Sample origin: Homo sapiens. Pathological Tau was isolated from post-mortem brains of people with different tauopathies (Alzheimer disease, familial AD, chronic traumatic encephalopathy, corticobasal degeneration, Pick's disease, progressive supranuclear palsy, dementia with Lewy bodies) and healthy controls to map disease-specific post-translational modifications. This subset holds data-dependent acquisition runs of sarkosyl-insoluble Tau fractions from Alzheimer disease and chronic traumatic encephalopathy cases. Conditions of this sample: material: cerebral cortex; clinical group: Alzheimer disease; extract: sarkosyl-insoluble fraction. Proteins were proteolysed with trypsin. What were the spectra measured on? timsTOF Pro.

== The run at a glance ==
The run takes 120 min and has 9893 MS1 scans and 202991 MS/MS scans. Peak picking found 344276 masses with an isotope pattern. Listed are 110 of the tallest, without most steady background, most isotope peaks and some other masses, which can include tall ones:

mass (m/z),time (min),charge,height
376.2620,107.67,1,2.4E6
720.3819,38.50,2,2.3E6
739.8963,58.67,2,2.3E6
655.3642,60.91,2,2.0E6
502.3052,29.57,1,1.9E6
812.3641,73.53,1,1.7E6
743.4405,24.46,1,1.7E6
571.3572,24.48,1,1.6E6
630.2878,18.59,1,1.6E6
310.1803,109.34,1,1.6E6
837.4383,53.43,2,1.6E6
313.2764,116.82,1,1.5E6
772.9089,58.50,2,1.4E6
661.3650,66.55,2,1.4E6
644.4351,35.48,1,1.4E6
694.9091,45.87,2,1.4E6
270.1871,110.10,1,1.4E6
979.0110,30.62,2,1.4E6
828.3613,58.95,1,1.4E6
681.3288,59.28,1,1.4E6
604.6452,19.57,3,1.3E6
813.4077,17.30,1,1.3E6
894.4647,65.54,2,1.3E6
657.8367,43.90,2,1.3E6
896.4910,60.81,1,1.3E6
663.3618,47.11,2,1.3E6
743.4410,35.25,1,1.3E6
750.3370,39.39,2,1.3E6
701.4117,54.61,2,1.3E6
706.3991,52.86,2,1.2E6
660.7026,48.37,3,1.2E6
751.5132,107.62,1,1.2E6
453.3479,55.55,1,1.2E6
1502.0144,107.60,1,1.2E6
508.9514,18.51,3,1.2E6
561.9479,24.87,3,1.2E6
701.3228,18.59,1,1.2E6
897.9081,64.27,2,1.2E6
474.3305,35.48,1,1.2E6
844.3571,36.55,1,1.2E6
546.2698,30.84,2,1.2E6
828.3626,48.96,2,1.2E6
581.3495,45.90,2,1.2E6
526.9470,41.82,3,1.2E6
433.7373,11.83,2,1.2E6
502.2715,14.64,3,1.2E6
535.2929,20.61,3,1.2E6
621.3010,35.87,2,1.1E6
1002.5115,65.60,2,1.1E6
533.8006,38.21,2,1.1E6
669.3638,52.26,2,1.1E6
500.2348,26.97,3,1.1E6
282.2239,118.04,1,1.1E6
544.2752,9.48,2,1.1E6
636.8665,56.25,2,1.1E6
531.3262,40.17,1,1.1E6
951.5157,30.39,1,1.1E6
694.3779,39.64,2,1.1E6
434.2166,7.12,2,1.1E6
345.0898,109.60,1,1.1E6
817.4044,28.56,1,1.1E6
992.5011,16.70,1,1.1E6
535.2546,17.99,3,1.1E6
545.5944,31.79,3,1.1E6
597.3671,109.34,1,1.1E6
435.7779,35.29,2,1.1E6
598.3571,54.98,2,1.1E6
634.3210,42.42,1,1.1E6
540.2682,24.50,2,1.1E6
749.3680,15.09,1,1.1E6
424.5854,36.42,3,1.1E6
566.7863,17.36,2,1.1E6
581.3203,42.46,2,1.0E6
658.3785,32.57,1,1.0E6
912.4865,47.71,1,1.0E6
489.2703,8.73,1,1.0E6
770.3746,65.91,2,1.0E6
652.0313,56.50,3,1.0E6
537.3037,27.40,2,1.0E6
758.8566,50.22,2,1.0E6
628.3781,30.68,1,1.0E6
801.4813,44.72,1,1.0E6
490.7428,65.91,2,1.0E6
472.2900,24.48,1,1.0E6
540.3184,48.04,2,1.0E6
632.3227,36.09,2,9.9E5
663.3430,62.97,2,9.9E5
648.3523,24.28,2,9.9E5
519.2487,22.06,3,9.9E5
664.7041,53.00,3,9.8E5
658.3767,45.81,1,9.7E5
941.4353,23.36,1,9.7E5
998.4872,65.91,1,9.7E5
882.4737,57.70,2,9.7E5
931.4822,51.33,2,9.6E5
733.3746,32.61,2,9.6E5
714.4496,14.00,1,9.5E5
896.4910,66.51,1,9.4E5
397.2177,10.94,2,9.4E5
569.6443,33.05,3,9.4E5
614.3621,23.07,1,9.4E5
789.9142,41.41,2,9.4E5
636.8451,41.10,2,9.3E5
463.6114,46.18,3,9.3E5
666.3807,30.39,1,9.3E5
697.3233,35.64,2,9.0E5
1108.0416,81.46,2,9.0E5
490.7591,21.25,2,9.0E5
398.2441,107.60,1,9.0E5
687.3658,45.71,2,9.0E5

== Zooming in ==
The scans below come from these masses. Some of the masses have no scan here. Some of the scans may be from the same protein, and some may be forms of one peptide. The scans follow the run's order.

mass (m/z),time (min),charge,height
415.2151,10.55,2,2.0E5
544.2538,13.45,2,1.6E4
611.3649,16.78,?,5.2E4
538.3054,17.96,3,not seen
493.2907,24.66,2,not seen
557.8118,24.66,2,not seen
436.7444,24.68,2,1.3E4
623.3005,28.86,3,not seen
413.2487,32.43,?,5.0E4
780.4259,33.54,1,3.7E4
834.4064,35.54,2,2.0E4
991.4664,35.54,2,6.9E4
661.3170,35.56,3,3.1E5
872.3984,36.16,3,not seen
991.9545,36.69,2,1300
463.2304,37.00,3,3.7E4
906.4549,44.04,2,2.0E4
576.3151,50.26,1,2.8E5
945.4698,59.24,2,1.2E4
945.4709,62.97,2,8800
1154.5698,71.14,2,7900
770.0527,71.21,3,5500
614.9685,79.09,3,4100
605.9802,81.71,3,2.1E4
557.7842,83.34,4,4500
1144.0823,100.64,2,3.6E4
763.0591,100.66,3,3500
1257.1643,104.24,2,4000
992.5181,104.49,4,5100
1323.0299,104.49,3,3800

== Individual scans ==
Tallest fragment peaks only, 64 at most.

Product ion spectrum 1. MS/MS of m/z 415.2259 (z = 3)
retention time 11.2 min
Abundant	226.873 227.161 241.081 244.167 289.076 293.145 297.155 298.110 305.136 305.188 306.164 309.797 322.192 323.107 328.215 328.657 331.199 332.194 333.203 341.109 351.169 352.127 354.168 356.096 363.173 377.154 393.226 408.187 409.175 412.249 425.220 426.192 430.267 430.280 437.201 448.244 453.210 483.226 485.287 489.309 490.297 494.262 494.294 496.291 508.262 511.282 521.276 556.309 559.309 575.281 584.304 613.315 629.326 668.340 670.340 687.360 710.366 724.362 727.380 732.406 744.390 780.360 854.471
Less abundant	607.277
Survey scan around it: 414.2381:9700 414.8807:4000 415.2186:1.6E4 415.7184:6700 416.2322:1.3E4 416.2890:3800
Peak assignments:
244.167,y2+
331.199,y3+
430.267,y4+
559.309,y5+
744.390,y7+
670.340,y6-NH3+
854.471,y8-H2O+
241.081,b2-H2O+
354.168,b3-H2O+
Ranked matches:
- EELKGQEVSPK 0.99

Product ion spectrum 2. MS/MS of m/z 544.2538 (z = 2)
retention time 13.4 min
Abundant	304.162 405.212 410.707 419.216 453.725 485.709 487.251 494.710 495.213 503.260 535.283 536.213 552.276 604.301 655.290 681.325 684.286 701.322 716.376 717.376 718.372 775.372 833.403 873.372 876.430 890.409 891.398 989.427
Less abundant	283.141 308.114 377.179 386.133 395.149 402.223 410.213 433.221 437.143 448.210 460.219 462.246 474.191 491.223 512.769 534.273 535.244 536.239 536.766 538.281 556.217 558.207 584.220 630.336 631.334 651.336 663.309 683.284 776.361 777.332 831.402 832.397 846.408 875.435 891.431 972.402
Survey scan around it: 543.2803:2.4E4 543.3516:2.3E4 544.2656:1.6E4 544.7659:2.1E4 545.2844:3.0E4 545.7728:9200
Peak assignments:
304.162,y2+
405.212,y3+
552.276,y4+
681.325,y5+
419.216,y6++
494.710,y7++
536.213,b4+
683.284,b5+
534.273,y4-H2O+
663.309,y5-H2O+
410.213,y6-H2O++
410.707,y6-NH3++
485.709,y7-H2O++
655.290,a5+
535.244,precursor-H2O++
433.221,internal REF
437.143,internal C(+47.98)RE
495.213,y7++ iso1
Ranked matches:
- VC(+47.98)REFTER 0.90

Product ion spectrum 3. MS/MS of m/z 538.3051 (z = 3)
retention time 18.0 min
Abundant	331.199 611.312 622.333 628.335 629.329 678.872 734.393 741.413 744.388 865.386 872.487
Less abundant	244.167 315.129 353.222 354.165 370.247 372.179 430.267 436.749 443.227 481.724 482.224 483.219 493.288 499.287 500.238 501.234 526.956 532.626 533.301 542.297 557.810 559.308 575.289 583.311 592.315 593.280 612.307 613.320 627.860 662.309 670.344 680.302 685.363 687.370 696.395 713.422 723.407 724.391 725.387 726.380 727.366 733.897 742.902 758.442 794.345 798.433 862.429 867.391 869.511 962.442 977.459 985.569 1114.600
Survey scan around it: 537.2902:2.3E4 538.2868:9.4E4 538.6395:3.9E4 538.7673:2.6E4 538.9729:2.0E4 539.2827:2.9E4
Compared with scan 1, this peptide measures about 369.24 Da heavier. Shared peaks include that scan's y2+, y3+, y4+, y5+ and y7+.
Peak assignments:
244.167,y2+
331.199,y3+
430.267,y4+
559.308,y5+
687.370,y6+
744.388,y7+
872.487,y8+
436.749,y8++
985.569,y9+
493.288,y9++
1114.600,y10+
557.810,y10++
622.333,y11++
678.872,y12++
742.902,y13++
370.247,b3+
499.287,b4+
628.335,b5+
741.413,b6+
869.511,b7+
592.315,b10++
685.363,b12++
733.897,b13++
670.344,y6-NH3+
726.380,y7-H2O+
727.366,y7-NH3+
613.320,y11-H2O++
734.393,y13-NH3++
353.222,b3-NH3+
611.312,b5-NH3+
723.407,b6-H2O+
724.391,b6-NH3+
583.311,b10-H2O++
725.387,b13-NH3++
713.422,a6+
532.626,precursor-NH3+++
315.129,internal GQE
354.165,internal IEE-H2O
372.179,internal IEE
443.227,internal KGQE
500.238,internal QIEE
Ranked matches:
- KQIEELKGQEVSPK 0.99

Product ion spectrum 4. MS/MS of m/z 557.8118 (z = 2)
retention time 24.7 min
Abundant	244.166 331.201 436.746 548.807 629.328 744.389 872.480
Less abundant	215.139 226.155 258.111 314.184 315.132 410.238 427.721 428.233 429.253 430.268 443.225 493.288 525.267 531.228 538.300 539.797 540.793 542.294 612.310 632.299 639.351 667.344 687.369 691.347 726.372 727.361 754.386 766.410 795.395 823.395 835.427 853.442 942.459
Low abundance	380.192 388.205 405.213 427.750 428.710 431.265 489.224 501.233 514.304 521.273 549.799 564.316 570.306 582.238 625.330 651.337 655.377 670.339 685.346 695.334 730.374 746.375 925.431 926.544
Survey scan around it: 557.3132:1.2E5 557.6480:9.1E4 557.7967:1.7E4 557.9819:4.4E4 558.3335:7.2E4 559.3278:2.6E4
Relative to scan 1, the neutral mass is about 129.05 Da lighter. Recurring here: that scan's y2+, y3+, y4+ and y7+.
Peak assignments:
244.166,y2+
331.201,y3+
430.268,y4+
687.369,y6+
744.389,y7+
872.480,y8+
436.746,y8++
493.288,y9++
685.346,b6+
226.155,y2-H2O+
670.339,y6-NH3+
727.361,y7-NH3+
428.233,y8-NH3++
410.238,b4-H2O+
538.300,b5-H2O+
667.344,b6-H2O+
766.410,b7-H2O+
853.442,b8-H2O+
427.721,b8-NH3++
215.139,a2+
548.807,precursor-H2O++
258.111,internal QE
314.184,internal KGQ
315.132,internal GQE
443.225,internal KGQE
Ranked matches:
- ELKGQEVSPK 0.99

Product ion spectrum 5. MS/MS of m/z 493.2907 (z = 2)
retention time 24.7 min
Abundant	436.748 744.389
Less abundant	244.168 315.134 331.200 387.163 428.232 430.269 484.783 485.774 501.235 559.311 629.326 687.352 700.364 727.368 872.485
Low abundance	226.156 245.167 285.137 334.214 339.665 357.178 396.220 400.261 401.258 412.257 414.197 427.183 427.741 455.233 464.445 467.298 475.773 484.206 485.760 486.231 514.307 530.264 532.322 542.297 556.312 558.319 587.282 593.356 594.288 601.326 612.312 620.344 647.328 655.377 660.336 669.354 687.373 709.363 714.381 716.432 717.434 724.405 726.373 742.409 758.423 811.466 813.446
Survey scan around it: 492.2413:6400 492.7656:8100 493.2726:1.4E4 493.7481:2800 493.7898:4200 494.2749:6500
Against scan 4, the neutral mass is about 129.04 Da lighter. Recurring here: that scan's y2+, y3+, y4+, y6+, y7+, y8+ and y8++. Shifted by that mass: that scan's b6+ to 556.312 (b5+ here).
Peak assignments:
244.168,y2+
331.200,y3+
430.269,y4+
559.311,y5+
687.373,y6+
744.389,y7+
872.485,y8+
436.748,y8++
556.312,b5+
655.377,b6+
742.409,b7+
226.156,y2-H2O+
412.257,y4-H2O+
669.354,y6-H2O+
726.373,y7-H2O+
727.368,y7-NH3+
427.741,y8-H2O++
428.232,y8-NH3++
724.405,b7-H2O+
484.783,precursor-NH3++
315.134,internal GQE
357.178,internal QEV
Ranked matches:
- LKGQEVSPK 0.99

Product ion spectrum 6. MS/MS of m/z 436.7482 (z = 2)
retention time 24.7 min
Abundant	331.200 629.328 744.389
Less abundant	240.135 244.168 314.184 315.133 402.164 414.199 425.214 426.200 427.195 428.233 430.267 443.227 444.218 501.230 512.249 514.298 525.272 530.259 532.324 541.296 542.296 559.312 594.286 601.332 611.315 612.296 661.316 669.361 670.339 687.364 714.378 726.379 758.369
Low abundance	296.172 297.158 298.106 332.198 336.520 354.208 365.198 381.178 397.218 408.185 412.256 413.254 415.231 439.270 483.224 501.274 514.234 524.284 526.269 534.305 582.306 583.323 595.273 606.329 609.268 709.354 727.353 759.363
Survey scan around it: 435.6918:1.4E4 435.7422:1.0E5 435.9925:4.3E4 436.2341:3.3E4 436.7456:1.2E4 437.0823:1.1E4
Compared with scan 5, this peptide measures about 113.09 Da lighter. Recurring here: scan 5's y2+, y3+, y4+, y5+, y6+ and y7+. Moved by the same mass: scan 5's b5+ to 443.227 (b4+ here), b6+ to 542.296 (b5+ here), b7+ to 629.328 (b6+ here).
Peak assignments:
244.168,y2+
331.200,y3+
430.267,y4+
559.312,y5+
687.364,y6+
744.389,y7+
314.184,b3+
443.227,b4+
542.296,b5+
629.328,b6+
726.379,b7+
412.256,y4-H2O+
541.296,y5-H2O+
669.361,y6-H2O+
670.339,y6-NH3+
296.172,b3-H2O+
297.158,b3-NH3+
425.214,b4-H2O+
426.200,b4-NH3+
524.284,b5-H2O+
525.272,b5-NH3+
611.315,b6-H2O+
612.296,b6-NH3+
709.354,b7-NH3+
415.231,a4+
514.298,a5+
601.332,a6+
428.233,precursor-NH3++
315.133,internal GQE
414.199,internal GQEV
Ranked matches:
- KGQEVSPK 0.99

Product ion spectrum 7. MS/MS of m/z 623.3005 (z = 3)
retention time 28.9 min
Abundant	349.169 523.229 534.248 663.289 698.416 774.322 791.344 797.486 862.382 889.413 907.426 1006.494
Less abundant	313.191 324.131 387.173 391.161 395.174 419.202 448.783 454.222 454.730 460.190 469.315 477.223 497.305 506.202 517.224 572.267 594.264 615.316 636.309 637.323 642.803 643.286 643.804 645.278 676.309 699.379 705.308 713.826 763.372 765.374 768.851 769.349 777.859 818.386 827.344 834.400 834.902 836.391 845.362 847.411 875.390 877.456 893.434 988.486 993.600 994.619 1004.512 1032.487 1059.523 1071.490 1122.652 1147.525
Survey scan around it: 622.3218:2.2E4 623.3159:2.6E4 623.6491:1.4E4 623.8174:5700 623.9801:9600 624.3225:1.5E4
Peak assignments:
349.169,y2+
477.223,y3+
534.248,y4+
663.289,y5+
791.344,y6+
862.382,y7+
1032.487,y9+
1147.525,y10+
642.803,y11++
713.826,y13++
777.859,y14++
834.400,y15++
836.391,b8+
907.426,b9+
454.222,b9++
1006.494,b10+
460.190,y3-NH3+
517.224,y4-NH3+
645.278,y5-H2O+
774.322,y6-NH3+
387.173,y6-H2O++
845.362,y7-NH3+
705.308,y13-NH3++
768.851,y14-H2O++
769.349,y14-NH3++
818.386,b8-H2O+
889.413,b9-H2O+
988.486,b10-H2O+
1059.523,b11-H2O+
324.131,internal AHD
Ranked matches:
- EAIQAAHDAVAQEGQC(+71.04)R 0.99

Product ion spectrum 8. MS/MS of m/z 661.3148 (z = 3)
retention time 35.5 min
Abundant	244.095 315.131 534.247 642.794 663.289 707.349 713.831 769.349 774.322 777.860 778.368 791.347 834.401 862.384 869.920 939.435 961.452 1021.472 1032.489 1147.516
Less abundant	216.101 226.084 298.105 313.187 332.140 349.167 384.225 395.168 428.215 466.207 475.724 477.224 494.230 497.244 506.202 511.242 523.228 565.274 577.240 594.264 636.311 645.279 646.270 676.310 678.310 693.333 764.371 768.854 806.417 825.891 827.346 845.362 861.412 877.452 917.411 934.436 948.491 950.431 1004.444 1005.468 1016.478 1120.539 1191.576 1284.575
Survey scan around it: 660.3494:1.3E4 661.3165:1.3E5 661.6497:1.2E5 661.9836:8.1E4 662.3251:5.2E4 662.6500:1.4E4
Compared with scan 7, this peptide measures about 114.04 Da heavier. Shared peaks include that scan's y6+, y7+, y9+, y10+, y11++, y13++, y14++ and y15++. Shifted by that mass, divided by the ion's charge: that scan's b8+ to 950.431 (b9+ here), b9+ to 1021.472 (b10+ here), b9++ to 511.242 (b10++ here), b10+ to 1120.539 (b11+ here).
Peak assignments:
349.167,y2+
477.224,y3+
534.247,y4+
663.289,y5+
791.347,y6+
862.384,y7+
961.452,y8+
1032.489,y9+
1147.516,y10+
1284.575,y11+
642.794,y11++
678.310,y12++
713.831,y13++
777.860,y14++
834.401,y15++
869.920,y16++
934.436,y17++
244.095,b2+
315.131,b3+
428.215,b4+
950.431,b9+
475.724,b9++
1021.472,b10+
511.242,b10++
1120.539,b11+
1191.576,b12+
332.140,y2-NH3+
645.279,y5-H2O+
774.322,y6-NH3+
845.362,y7-NH3+
768.854,y14-H2O++
769.349,y14-NH3++
825.891,y15-NH3++
861.412,y16-NH3++
226.084,b2-H2O+
298.105,b3-NH3+
1004.444,b10-NH3+
216.101,a2+
313.187,internal AIQ
384.225,internal AIQA
395.168,internal AAHD
778.368,y14++ iso1
Ranked matches:
- NEAIQAAHDAVAQEGQC(+71.04)R 0.99

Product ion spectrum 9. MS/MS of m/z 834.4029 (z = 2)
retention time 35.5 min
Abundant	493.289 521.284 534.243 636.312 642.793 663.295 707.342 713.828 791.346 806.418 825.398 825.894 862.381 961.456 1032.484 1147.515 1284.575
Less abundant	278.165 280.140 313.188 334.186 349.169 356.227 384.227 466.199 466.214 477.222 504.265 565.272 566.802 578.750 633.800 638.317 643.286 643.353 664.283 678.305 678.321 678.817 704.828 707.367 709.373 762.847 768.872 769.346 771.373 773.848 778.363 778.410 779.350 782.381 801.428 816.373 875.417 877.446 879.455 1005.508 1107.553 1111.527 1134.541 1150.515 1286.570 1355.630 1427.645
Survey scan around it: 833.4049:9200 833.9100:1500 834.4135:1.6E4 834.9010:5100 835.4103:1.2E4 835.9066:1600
Compared with scan 7, this peptide measures about 200.09 Da lighter. Shared peaks include that scan's y4+, y5+, y6+, y7+, y9+, y10+, y11++ and y13++. Shifted by that mass: scan 7's b8+ to 636.312 (b6+ here), b9+ to 707.342 (b7+ here), b10+ to 806.418 (b8+ here).
Peak assignments:
349.169,y2+
477.222,y3+
534.243,y4+
663.295,y5+
791.346,y6+
862.381,y7+
961.456,y8+
1032.484,y9+
1147.515,y10+
1284.575,y11+
642.793,y11++
1355.630,y12+
678.305,y12++
713.828,y13++
313.188,b3+
384.227,b4+
521.284,b5+
636.312,b6+
707.342,b7+
806.418,b8+
877.446,b9+
1005.508,b10+
1134.541,b11+
704.828,y13-H2O++
769.346,y14-NH3++
504.265,b5-NH3+
356.227,a4+
493.289,a5+
825.398,precursor-H2O++
825.894,precursor-NH3++
280.140,internal AAH
Ranked matches:
- IQAAHDAVAQEGQC(+71.04)R 0.99

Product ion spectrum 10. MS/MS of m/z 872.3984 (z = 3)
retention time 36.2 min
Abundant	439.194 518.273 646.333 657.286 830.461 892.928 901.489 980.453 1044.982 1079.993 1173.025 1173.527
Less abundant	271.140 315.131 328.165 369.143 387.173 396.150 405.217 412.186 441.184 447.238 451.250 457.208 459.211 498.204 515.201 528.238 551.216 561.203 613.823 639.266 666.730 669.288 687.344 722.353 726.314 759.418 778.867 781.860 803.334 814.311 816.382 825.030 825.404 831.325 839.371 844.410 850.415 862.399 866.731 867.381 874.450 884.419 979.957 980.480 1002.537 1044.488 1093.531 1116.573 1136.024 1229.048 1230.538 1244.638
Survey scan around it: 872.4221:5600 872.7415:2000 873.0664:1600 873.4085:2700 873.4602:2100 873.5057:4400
Peak assignments:
447.238,y3+
518.273,y4+
646.333,y5+
759.418,y6+
830.461,y7+
901.489,y8+
451.250,y8++
1002.537,y9+
1116.573,y11+
1244.638,y12+
687.344,y13++
844.410,y17++
892.928,y18++
979.957,y19++
1044.488,y20++
1079.993,y21++
1173.025,y23++
271.140,b3+
328.165,b4+
457.208,b5+
528.238,b6+
657.286,b7+
831.325,b8+
613.823,y12-H2O++
778.867,y15-NH3++
884.419,y18-NH3++
1136.024,y22-NH3++
439.194,b5-H2O+
639.266,b7-H2O+
814.311,b8-NH3+
803.334,a8+
866.731,precursor-NH3+++
315.131,internal QGE
412.186,internal PGGEA
1044.982,y20++ iso1
1173.527,y23++ iso1
Ranked matches:
- AAQGEAEC(+71.04)PGGEAEQGGTAAIQAHYK 0.99

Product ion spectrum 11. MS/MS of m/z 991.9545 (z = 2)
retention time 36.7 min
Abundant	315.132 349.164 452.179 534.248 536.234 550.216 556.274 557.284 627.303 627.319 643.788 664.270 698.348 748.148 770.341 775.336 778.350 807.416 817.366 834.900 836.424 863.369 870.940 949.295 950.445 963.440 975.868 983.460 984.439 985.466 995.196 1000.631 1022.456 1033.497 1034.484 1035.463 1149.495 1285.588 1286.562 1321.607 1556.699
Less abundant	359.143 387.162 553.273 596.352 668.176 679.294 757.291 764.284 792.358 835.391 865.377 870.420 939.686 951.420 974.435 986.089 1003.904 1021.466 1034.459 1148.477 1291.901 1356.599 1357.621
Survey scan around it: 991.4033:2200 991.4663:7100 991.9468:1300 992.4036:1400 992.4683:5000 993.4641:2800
Compared with scan 8, this peptide measures about 0.97 Da heavier. Recurring here: that scan's b3+, b9+, b10+, y2+ and y4+. Shifted by that mass, divided by the ion's charge: scan 8's y7+ to 863.369, y10+ to 1148.477, y14++ to 778.350, y15++ to 834.900, y16++ to 870.420.
Peak assignments:
349.164,y2+
534.248,y4+
863.369,y7+
1148.477,y10+
1356.599,y12+
778.350,y14++
834.900,y15++
870.420,y16++
315.132,b3+
556.274,b5+
627.303,b6+
698.348,b7+
835.391,b8+
950.445,b9+
1021.466,b10+
807.416,a8+
Ranked matches:
- NEAIQAAHDAVAQ(+0.98)EGQC(+71.04)R 0.65
- NEAIQAAHDAVAQEGQ(+0.98)C(+71.04)R 0.20

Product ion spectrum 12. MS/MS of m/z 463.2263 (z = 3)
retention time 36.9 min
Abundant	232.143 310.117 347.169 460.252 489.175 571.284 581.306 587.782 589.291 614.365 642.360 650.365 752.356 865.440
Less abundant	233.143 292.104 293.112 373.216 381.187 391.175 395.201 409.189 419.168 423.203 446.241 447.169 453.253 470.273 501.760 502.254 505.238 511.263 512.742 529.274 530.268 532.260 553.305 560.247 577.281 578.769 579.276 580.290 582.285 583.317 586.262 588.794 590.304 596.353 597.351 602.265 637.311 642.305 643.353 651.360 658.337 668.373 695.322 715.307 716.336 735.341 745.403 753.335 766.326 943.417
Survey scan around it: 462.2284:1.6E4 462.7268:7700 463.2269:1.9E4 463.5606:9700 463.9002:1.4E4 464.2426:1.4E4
Peak assignments:
232.143,y2+
347.169,y3+
460.252,y4+
589.291,y5+
752.356,y6+
865.440,y7+
501.760,y8++
530.268,y9++
587.782,y10++
637.311,y11++
578.769,b10++
571.284,y5-H2O+
735.341,y6-NH3+
579.276,y10-NH3++
512.742,b9-NH3++
293.112,internal YE
310.117,internal DGH
423.203,internal DGHL
Ranked matches:
- NVDGHLYELDGR 0.99

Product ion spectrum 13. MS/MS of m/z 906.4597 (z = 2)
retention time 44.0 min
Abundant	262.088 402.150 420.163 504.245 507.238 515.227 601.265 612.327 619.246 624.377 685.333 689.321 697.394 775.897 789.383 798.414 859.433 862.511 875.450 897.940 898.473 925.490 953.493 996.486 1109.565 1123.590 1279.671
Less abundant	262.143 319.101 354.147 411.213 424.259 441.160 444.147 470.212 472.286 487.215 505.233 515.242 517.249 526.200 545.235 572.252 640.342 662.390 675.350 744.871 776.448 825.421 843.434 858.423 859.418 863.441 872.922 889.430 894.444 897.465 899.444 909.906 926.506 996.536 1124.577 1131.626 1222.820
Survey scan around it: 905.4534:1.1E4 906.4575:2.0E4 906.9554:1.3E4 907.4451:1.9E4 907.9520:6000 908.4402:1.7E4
Peak assignments:
262.143,y2+
504.245,y4+
689.321,y6+
859.433,y8+
996.486,y9+
1109.565,y10+
1279.671,y12+
640.342,y12++
262.088,b2+
319.101,b3+
953.493,b9+
1123.590,b11+
775.897,b15++
487.215,y4-NH3+
601.265,y5-NH3+
402.150,b4-H2O+
515.227,b5-H2O+
572.252,b6-H2O+
685.333,b7-H2O+
798.414,b8-H2O+
925.490,a9+
897.465,precursor-H2O++
897.940,precursor-NH3++
Ranked matches:
- SC(+71.04)GTIGLIHAVANNQDK 0.99

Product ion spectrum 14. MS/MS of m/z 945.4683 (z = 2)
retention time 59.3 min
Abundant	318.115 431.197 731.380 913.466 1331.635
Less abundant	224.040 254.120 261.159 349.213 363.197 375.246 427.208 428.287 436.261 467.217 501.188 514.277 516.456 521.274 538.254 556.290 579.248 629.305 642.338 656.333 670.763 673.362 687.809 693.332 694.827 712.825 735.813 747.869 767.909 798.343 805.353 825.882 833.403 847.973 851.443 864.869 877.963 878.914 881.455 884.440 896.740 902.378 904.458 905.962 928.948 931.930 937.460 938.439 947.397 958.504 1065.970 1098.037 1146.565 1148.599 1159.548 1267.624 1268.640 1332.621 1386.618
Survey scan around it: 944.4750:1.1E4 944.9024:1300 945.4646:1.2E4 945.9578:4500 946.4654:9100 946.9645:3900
Peak assignments:
261.159,y2+
731.380,y6+
958.504,y8+
1331.635,y11+
318.115,b2+
431.197,b3+
656.333,b5+
1159.548,b9+
693.332,b11++
913.466,precursor-CH4SO++
Ranked matches:
- (+42.01)-M(+15.99)QLKPM(+15.99)EINPEMLNK 0.99

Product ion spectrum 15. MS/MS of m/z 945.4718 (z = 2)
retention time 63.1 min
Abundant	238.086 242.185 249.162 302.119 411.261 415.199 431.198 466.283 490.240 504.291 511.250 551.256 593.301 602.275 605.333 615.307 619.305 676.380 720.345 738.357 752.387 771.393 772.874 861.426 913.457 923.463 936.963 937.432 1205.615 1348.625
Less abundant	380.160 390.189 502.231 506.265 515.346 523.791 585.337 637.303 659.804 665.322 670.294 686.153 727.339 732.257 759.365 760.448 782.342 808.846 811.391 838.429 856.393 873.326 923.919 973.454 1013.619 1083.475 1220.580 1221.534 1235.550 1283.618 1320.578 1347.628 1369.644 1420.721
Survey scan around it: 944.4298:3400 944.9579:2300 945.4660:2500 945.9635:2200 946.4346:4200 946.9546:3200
Peak assignments:
861.426,y7+
1347.628,y11+
738.357,y12++
302.119,b2+
415.199,b3+
1369.644,b11+
665.322,y11-H2O++
913.457,precursor-CH4SO++
936.963,precursor-NH3++
Ranked matches:
- (+42.01)-MQLKPM(+15.99)EINPEM(+15.99)LNK 0.90

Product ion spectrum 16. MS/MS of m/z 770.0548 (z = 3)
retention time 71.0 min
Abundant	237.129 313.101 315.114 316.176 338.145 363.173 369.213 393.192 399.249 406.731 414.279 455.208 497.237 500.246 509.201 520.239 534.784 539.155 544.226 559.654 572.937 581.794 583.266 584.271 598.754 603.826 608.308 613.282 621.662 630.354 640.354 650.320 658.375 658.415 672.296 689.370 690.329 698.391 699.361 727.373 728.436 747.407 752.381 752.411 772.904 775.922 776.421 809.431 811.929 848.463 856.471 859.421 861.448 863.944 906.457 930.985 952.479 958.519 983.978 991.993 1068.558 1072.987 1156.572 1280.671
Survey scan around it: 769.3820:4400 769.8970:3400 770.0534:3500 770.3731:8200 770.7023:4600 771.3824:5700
Peak assignments:
859.421,y8+
747.407,y14++
775.922,y15++
906.457,y17++
991.993,y19++
699.361,y20+++
497.237,b5+
584.271,b6+
672.296,y6-NH3+
752.381,b15-NH3++
776.421,y15++ iso1
Ranked matches:
- (-17.03)-QTIGNSC(+71.04)GTIGLIHAVANNQDK 0.90

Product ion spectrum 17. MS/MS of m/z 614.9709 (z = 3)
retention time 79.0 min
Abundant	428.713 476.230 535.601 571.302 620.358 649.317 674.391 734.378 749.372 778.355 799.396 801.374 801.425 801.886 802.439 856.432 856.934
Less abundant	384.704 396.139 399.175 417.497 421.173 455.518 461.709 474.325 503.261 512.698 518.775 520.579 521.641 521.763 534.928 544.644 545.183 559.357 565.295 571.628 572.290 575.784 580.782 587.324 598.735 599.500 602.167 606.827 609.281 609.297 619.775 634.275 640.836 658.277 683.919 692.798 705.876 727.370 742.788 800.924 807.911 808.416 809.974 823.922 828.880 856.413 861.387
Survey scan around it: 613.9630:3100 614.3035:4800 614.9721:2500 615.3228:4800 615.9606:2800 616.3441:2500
Peak assignments:
474.325,y4+
734.378,y14++
807.911,y15++
856.432,y16++
572.290,b5+
476.230,b9++
799.396,y15-NH3++
609.297,precursor-NH3+++
808.416,y15++ iso1
856.934,y16++ iso1
Ranked matches:
- MPFPVNHGASSEDTLLK 0.90

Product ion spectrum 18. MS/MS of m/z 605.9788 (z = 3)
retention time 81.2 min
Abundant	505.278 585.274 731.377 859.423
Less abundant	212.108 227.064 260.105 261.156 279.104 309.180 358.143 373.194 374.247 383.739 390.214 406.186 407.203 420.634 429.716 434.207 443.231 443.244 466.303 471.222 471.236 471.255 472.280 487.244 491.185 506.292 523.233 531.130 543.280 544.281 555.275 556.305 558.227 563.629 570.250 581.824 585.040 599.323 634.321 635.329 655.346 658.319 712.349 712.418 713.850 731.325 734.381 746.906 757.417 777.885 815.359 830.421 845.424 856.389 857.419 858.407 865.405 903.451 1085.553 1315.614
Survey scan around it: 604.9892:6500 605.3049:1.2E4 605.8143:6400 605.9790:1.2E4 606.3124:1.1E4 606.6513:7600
Against scan 14, this peptide measures about 74.01 Da lighter. Shared peaks include that scan's y2+ and y6+. Shifted by that mass: that scan's b9+ to 1085.553.
Peak assignments:
261.156,y2+
374.247,y3+
505.278,y4+
634.321,y5+
731.377,y6+
845.424,y7+
544.281,y9++
1315.614,y11+
658.319,y11++
260.105,b2+
373.194,b3+
858.407,b7+
429.716,b7++
1085.553,b9+
543.280,b9++
471.236,y8-NH3++
713.850,y12-NH3++
712.349,b6-NH3+
358.143,internal PME
585.274,internal PMEIN
Ranked matches:
- MQLKPMEINPEMLNK 0.99

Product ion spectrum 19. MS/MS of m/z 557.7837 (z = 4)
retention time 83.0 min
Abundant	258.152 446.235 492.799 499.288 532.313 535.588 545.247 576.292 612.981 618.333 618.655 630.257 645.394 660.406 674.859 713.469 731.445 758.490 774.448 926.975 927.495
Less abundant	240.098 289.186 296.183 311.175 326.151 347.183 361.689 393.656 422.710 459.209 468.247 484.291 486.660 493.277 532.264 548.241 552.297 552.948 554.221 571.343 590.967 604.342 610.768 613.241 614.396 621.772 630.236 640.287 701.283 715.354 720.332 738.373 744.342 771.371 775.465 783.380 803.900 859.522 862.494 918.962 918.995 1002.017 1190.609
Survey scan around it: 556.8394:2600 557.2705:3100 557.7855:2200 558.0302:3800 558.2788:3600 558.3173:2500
Peak assignments:
289.186,y3+
532.313,y5+
645.394,y6+
758.490,y7+
859.522,y8+
552.297,y10++
1190.609,y11+
674.859,y13++
552.948,y16+++
926.975,y18++
311.175,internal PVN
459.209,internal EDTL
576.292,internal PVNHGA
Ranked matches:
- MPFPVNHGASSEDTLLKDAAK 0.99

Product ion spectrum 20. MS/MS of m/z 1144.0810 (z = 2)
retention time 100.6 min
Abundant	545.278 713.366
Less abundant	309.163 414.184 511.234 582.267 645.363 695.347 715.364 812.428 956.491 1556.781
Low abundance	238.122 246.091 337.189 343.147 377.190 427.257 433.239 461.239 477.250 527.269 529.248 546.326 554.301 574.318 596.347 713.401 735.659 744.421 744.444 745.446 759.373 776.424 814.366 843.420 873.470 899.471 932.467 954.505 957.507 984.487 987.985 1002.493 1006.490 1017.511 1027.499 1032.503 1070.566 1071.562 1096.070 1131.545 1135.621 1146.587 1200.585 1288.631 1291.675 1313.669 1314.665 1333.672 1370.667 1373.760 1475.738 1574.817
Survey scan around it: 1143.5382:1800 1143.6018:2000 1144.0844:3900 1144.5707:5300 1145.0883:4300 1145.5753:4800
Peak assignments:
377.190,y3+
545.278,y5+
713.366,y7+
812.428,y8+
899.471,y9+
956.491,y10+
461.239,b4+
574.318,b5+
744.421,b7+
873.470,b8+
1131.545,b10+
1475.738,b14+
1574.817,b15+
984.487,b9-H2O+
1200.585,b11-H2O+
1313.669,b12-H2O+
1370.667,b13-H2O+
1556.781,b15-H2O+
546.326,a5+
246.091,internal AC(+71.04)
337.189,internal PAPA
343.147,internal PAC(+71.04)
414.184,internal APAC(+71.04)
427.257,internal VDVL
511.234,internal PAPAC(+71.04)
582.267,internal PAPAC(+71.04)A
1314.665,b12-H2O+ iso1
Ranked matches:
- FVDVLGLEEESLGSVPAPAC(+71.04)AL 0.99

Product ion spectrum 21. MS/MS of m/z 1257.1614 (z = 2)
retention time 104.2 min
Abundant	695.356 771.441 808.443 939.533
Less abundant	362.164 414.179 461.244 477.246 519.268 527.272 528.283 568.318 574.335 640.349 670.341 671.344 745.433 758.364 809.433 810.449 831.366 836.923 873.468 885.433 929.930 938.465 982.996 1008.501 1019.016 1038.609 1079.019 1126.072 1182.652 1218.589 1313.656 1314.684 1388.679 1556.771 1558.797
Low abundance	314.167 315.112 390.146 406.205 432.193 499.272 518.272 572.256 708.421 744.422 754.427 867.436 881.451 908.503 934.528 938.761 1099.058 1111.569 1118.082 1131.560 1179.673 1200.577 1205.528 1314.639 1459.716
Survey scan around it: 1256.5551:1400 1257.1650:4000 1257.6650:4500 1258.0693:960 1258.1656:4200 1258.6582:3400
Compared with scan 20, this peptide measures about 226.16 Da heavier. The peaks in common include scan 20's b4+, b7+, b8+ and b10+. Shifted by that mass: that scan's y5+ to 771.441 (y7+ here), y7+ to 939.533 (y9+ here), y8+ to 1038.609 (y10+ here), y10+ to 1182.652 (y12+ here).
Peak assignments:
771.441,y7+
939.533,y9+
1038.609,y10+
1182.652,y12+
362.164,b3+
461.244,b4+
574.335,b5+
744.422,b7+
873.468,b8+
1131.560,b10+
1218.589,b11+
1388.679,b13+
1200.577,b11-H2O+
1313.656,b12-H2O+
1556.771,b15-H2O+
414.179,internal APAC(+71.04)
640.349,internal PAC(+71.04)ALL
Ranked matches:
- FVDVLGLEEESLGSVPAPAC(+71.04)ALLL 0.99

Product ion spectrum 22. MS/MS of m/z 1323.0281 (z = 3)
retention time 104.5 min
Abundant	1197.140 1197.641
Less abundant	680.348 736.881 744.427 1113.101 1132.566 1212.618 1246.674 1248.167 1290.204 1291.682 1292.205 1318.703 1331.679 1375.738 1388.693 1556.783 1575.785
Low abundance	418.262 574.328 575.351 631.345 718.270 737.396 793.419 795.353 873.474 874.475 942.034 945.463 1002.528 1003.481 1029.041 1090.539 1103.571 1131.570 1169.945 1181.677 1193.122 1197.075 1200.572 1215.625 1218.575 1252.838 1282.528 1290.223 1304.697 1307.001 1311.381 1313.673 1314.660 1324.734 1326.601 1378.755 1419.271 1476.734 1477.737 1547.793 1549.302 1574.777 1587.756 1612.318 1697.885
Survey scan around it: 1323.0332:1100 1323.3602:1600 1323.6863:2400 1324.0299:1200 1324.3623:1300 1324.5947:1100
Relative to scan 21, this peptide measures about 1453.75 Da heavier. The peaks in common include that scan's b5+, b7+, b8+, b10+, b11+ and b13+.
Peak assignments:
1212.618,y10+
680.348,y11++
736.881,y12++
793.419,y13++
942.034,y16++
1029.041,y17++
1113.101,y19++
1197.140,y21++
1246.674,y22++
1290.204,y23++
1318.703,y24++
1547.793,y28++
1612.318,y29++
574.328,b5+
631.345,b6+
744.427,b7+
873.474,b8+
1002.528,b9+
1131.570,b10+
1218.575,b11+
1331.679,b12+
1388.693,b13+
1574.777,b15+
1200.572,b11-H2O+
1313.673,b12-H2O+
1556.783,b15-H2O+
874.475,b8+ iso1
1197.641,y21++ iso1
1575.785,b15+ iso1
Ranked matches:
- FVDVLGLEEESLGSVPAPAC(+71.04)ALLLLFPLTAQHENFR 0.99

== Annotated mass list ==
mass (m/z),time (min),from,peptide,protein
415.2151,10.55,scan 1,EELKGQEVSPK,UCHL1
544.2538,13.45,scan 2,VC(+47.98)REFTER,UCHL1
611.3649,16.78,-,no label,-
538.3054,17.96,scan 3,KQIEELKGQEVSPK,UCHL1
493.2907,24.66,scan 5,LKGQEVSPK,UCHL1
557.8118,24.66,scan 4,ELKGQEVSPK,UCHL1
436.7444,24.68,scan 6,KGQEVSPK,UCHL1
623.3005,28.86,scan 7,EAIQAAHDAVAQEGQC(+71.04)R,UCHL1
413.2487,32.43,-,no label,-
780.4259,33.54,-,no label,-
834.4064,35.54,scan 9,IQAAHDAVAQEGQC(+71.04)R,UCHL1
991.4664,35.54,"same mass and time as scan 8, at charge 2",NEAIQAAHDAVAQEGQC(+71.04)R,UCHL1
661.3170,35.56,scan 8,NEAIQAAHDAVAQEGQC(+71.04)R,UCHL1
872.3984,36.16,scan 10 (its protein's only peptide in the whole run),AAQGEAEC(+71.04)PGGEAEQGGTAAIQAHYK,SOX10 (rests on one peptide)
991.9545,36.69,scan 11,NEAIQAAHDAVAQ(+0.98)EGQC(+71.04)R (site uncertain),UCHL1
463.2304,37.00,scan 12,NVDGHLYELDGR,UCHL1
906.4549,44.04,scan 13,SC(+71.04)GTIGLIHAVANNQDK,UCHL1
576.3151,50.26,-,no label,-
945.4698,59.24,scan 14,(+42.01)-M(+15.99)QLKPM(+15.99)EINPEMLNK,UCHL1
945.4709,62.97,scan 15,(+42.01)-MQLKPM(+15.99)EINPEM(+15.99)LNK,UCHL1
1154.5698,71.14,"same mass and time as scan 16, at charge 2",(-17.03)-QTIGNSC(+71.04)GTIGLIHAVANNQDK,UCHL1
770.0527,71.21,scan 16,(-17.03)-QTIGNSC(+71.04)GTIGLIHAVANNQDK,UCHL1
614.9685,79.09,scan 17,MPFPVNHGASSEDTLLK,UCHL1
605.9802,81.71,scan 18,MQLKPMEINPEMLNK,UCHL1
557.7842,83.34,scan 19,MPFPVNHGASSEDTLLKDAAK,UCHL1
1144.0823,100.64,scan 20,FVDVLGLEEESLGSVPAPAC(+71.04)AL,UCHL1
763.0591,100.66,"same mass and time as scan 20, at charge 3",FVDVLGLEEESLGSVPAPAC(+71.04)AL,UCHL1
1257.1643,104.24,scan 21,FVDVLGLEEESLGSVPAPAC(+71.04)ALLL,UCHL1
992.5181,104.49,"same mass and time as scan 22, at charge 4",FVDVLGLEEESLGSVPAPAC(+71.04)ALLLLFPLTAQHENFR,UCHL1
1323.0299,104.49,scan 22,FVDVLGLEEESLGSVPAPAC(+71.04)ALLLLFPLTAQHENFR,UCHL1

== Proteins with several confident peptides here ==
- Scans 1, 2, 3, 4, 5, 6, 7, 8, 9, 11, 12, 13, 14, 15, 16, 17, 18, 19, 20, 21 and 22: 18 peptides of Ubiquitin carboxyl-terminal hydrolase isozyme L1 (UCHL1, P09936). These scans cover residues 1-15, 28-63, 65-78, 84-105, 136-153 and 167-207 of its 223 residues.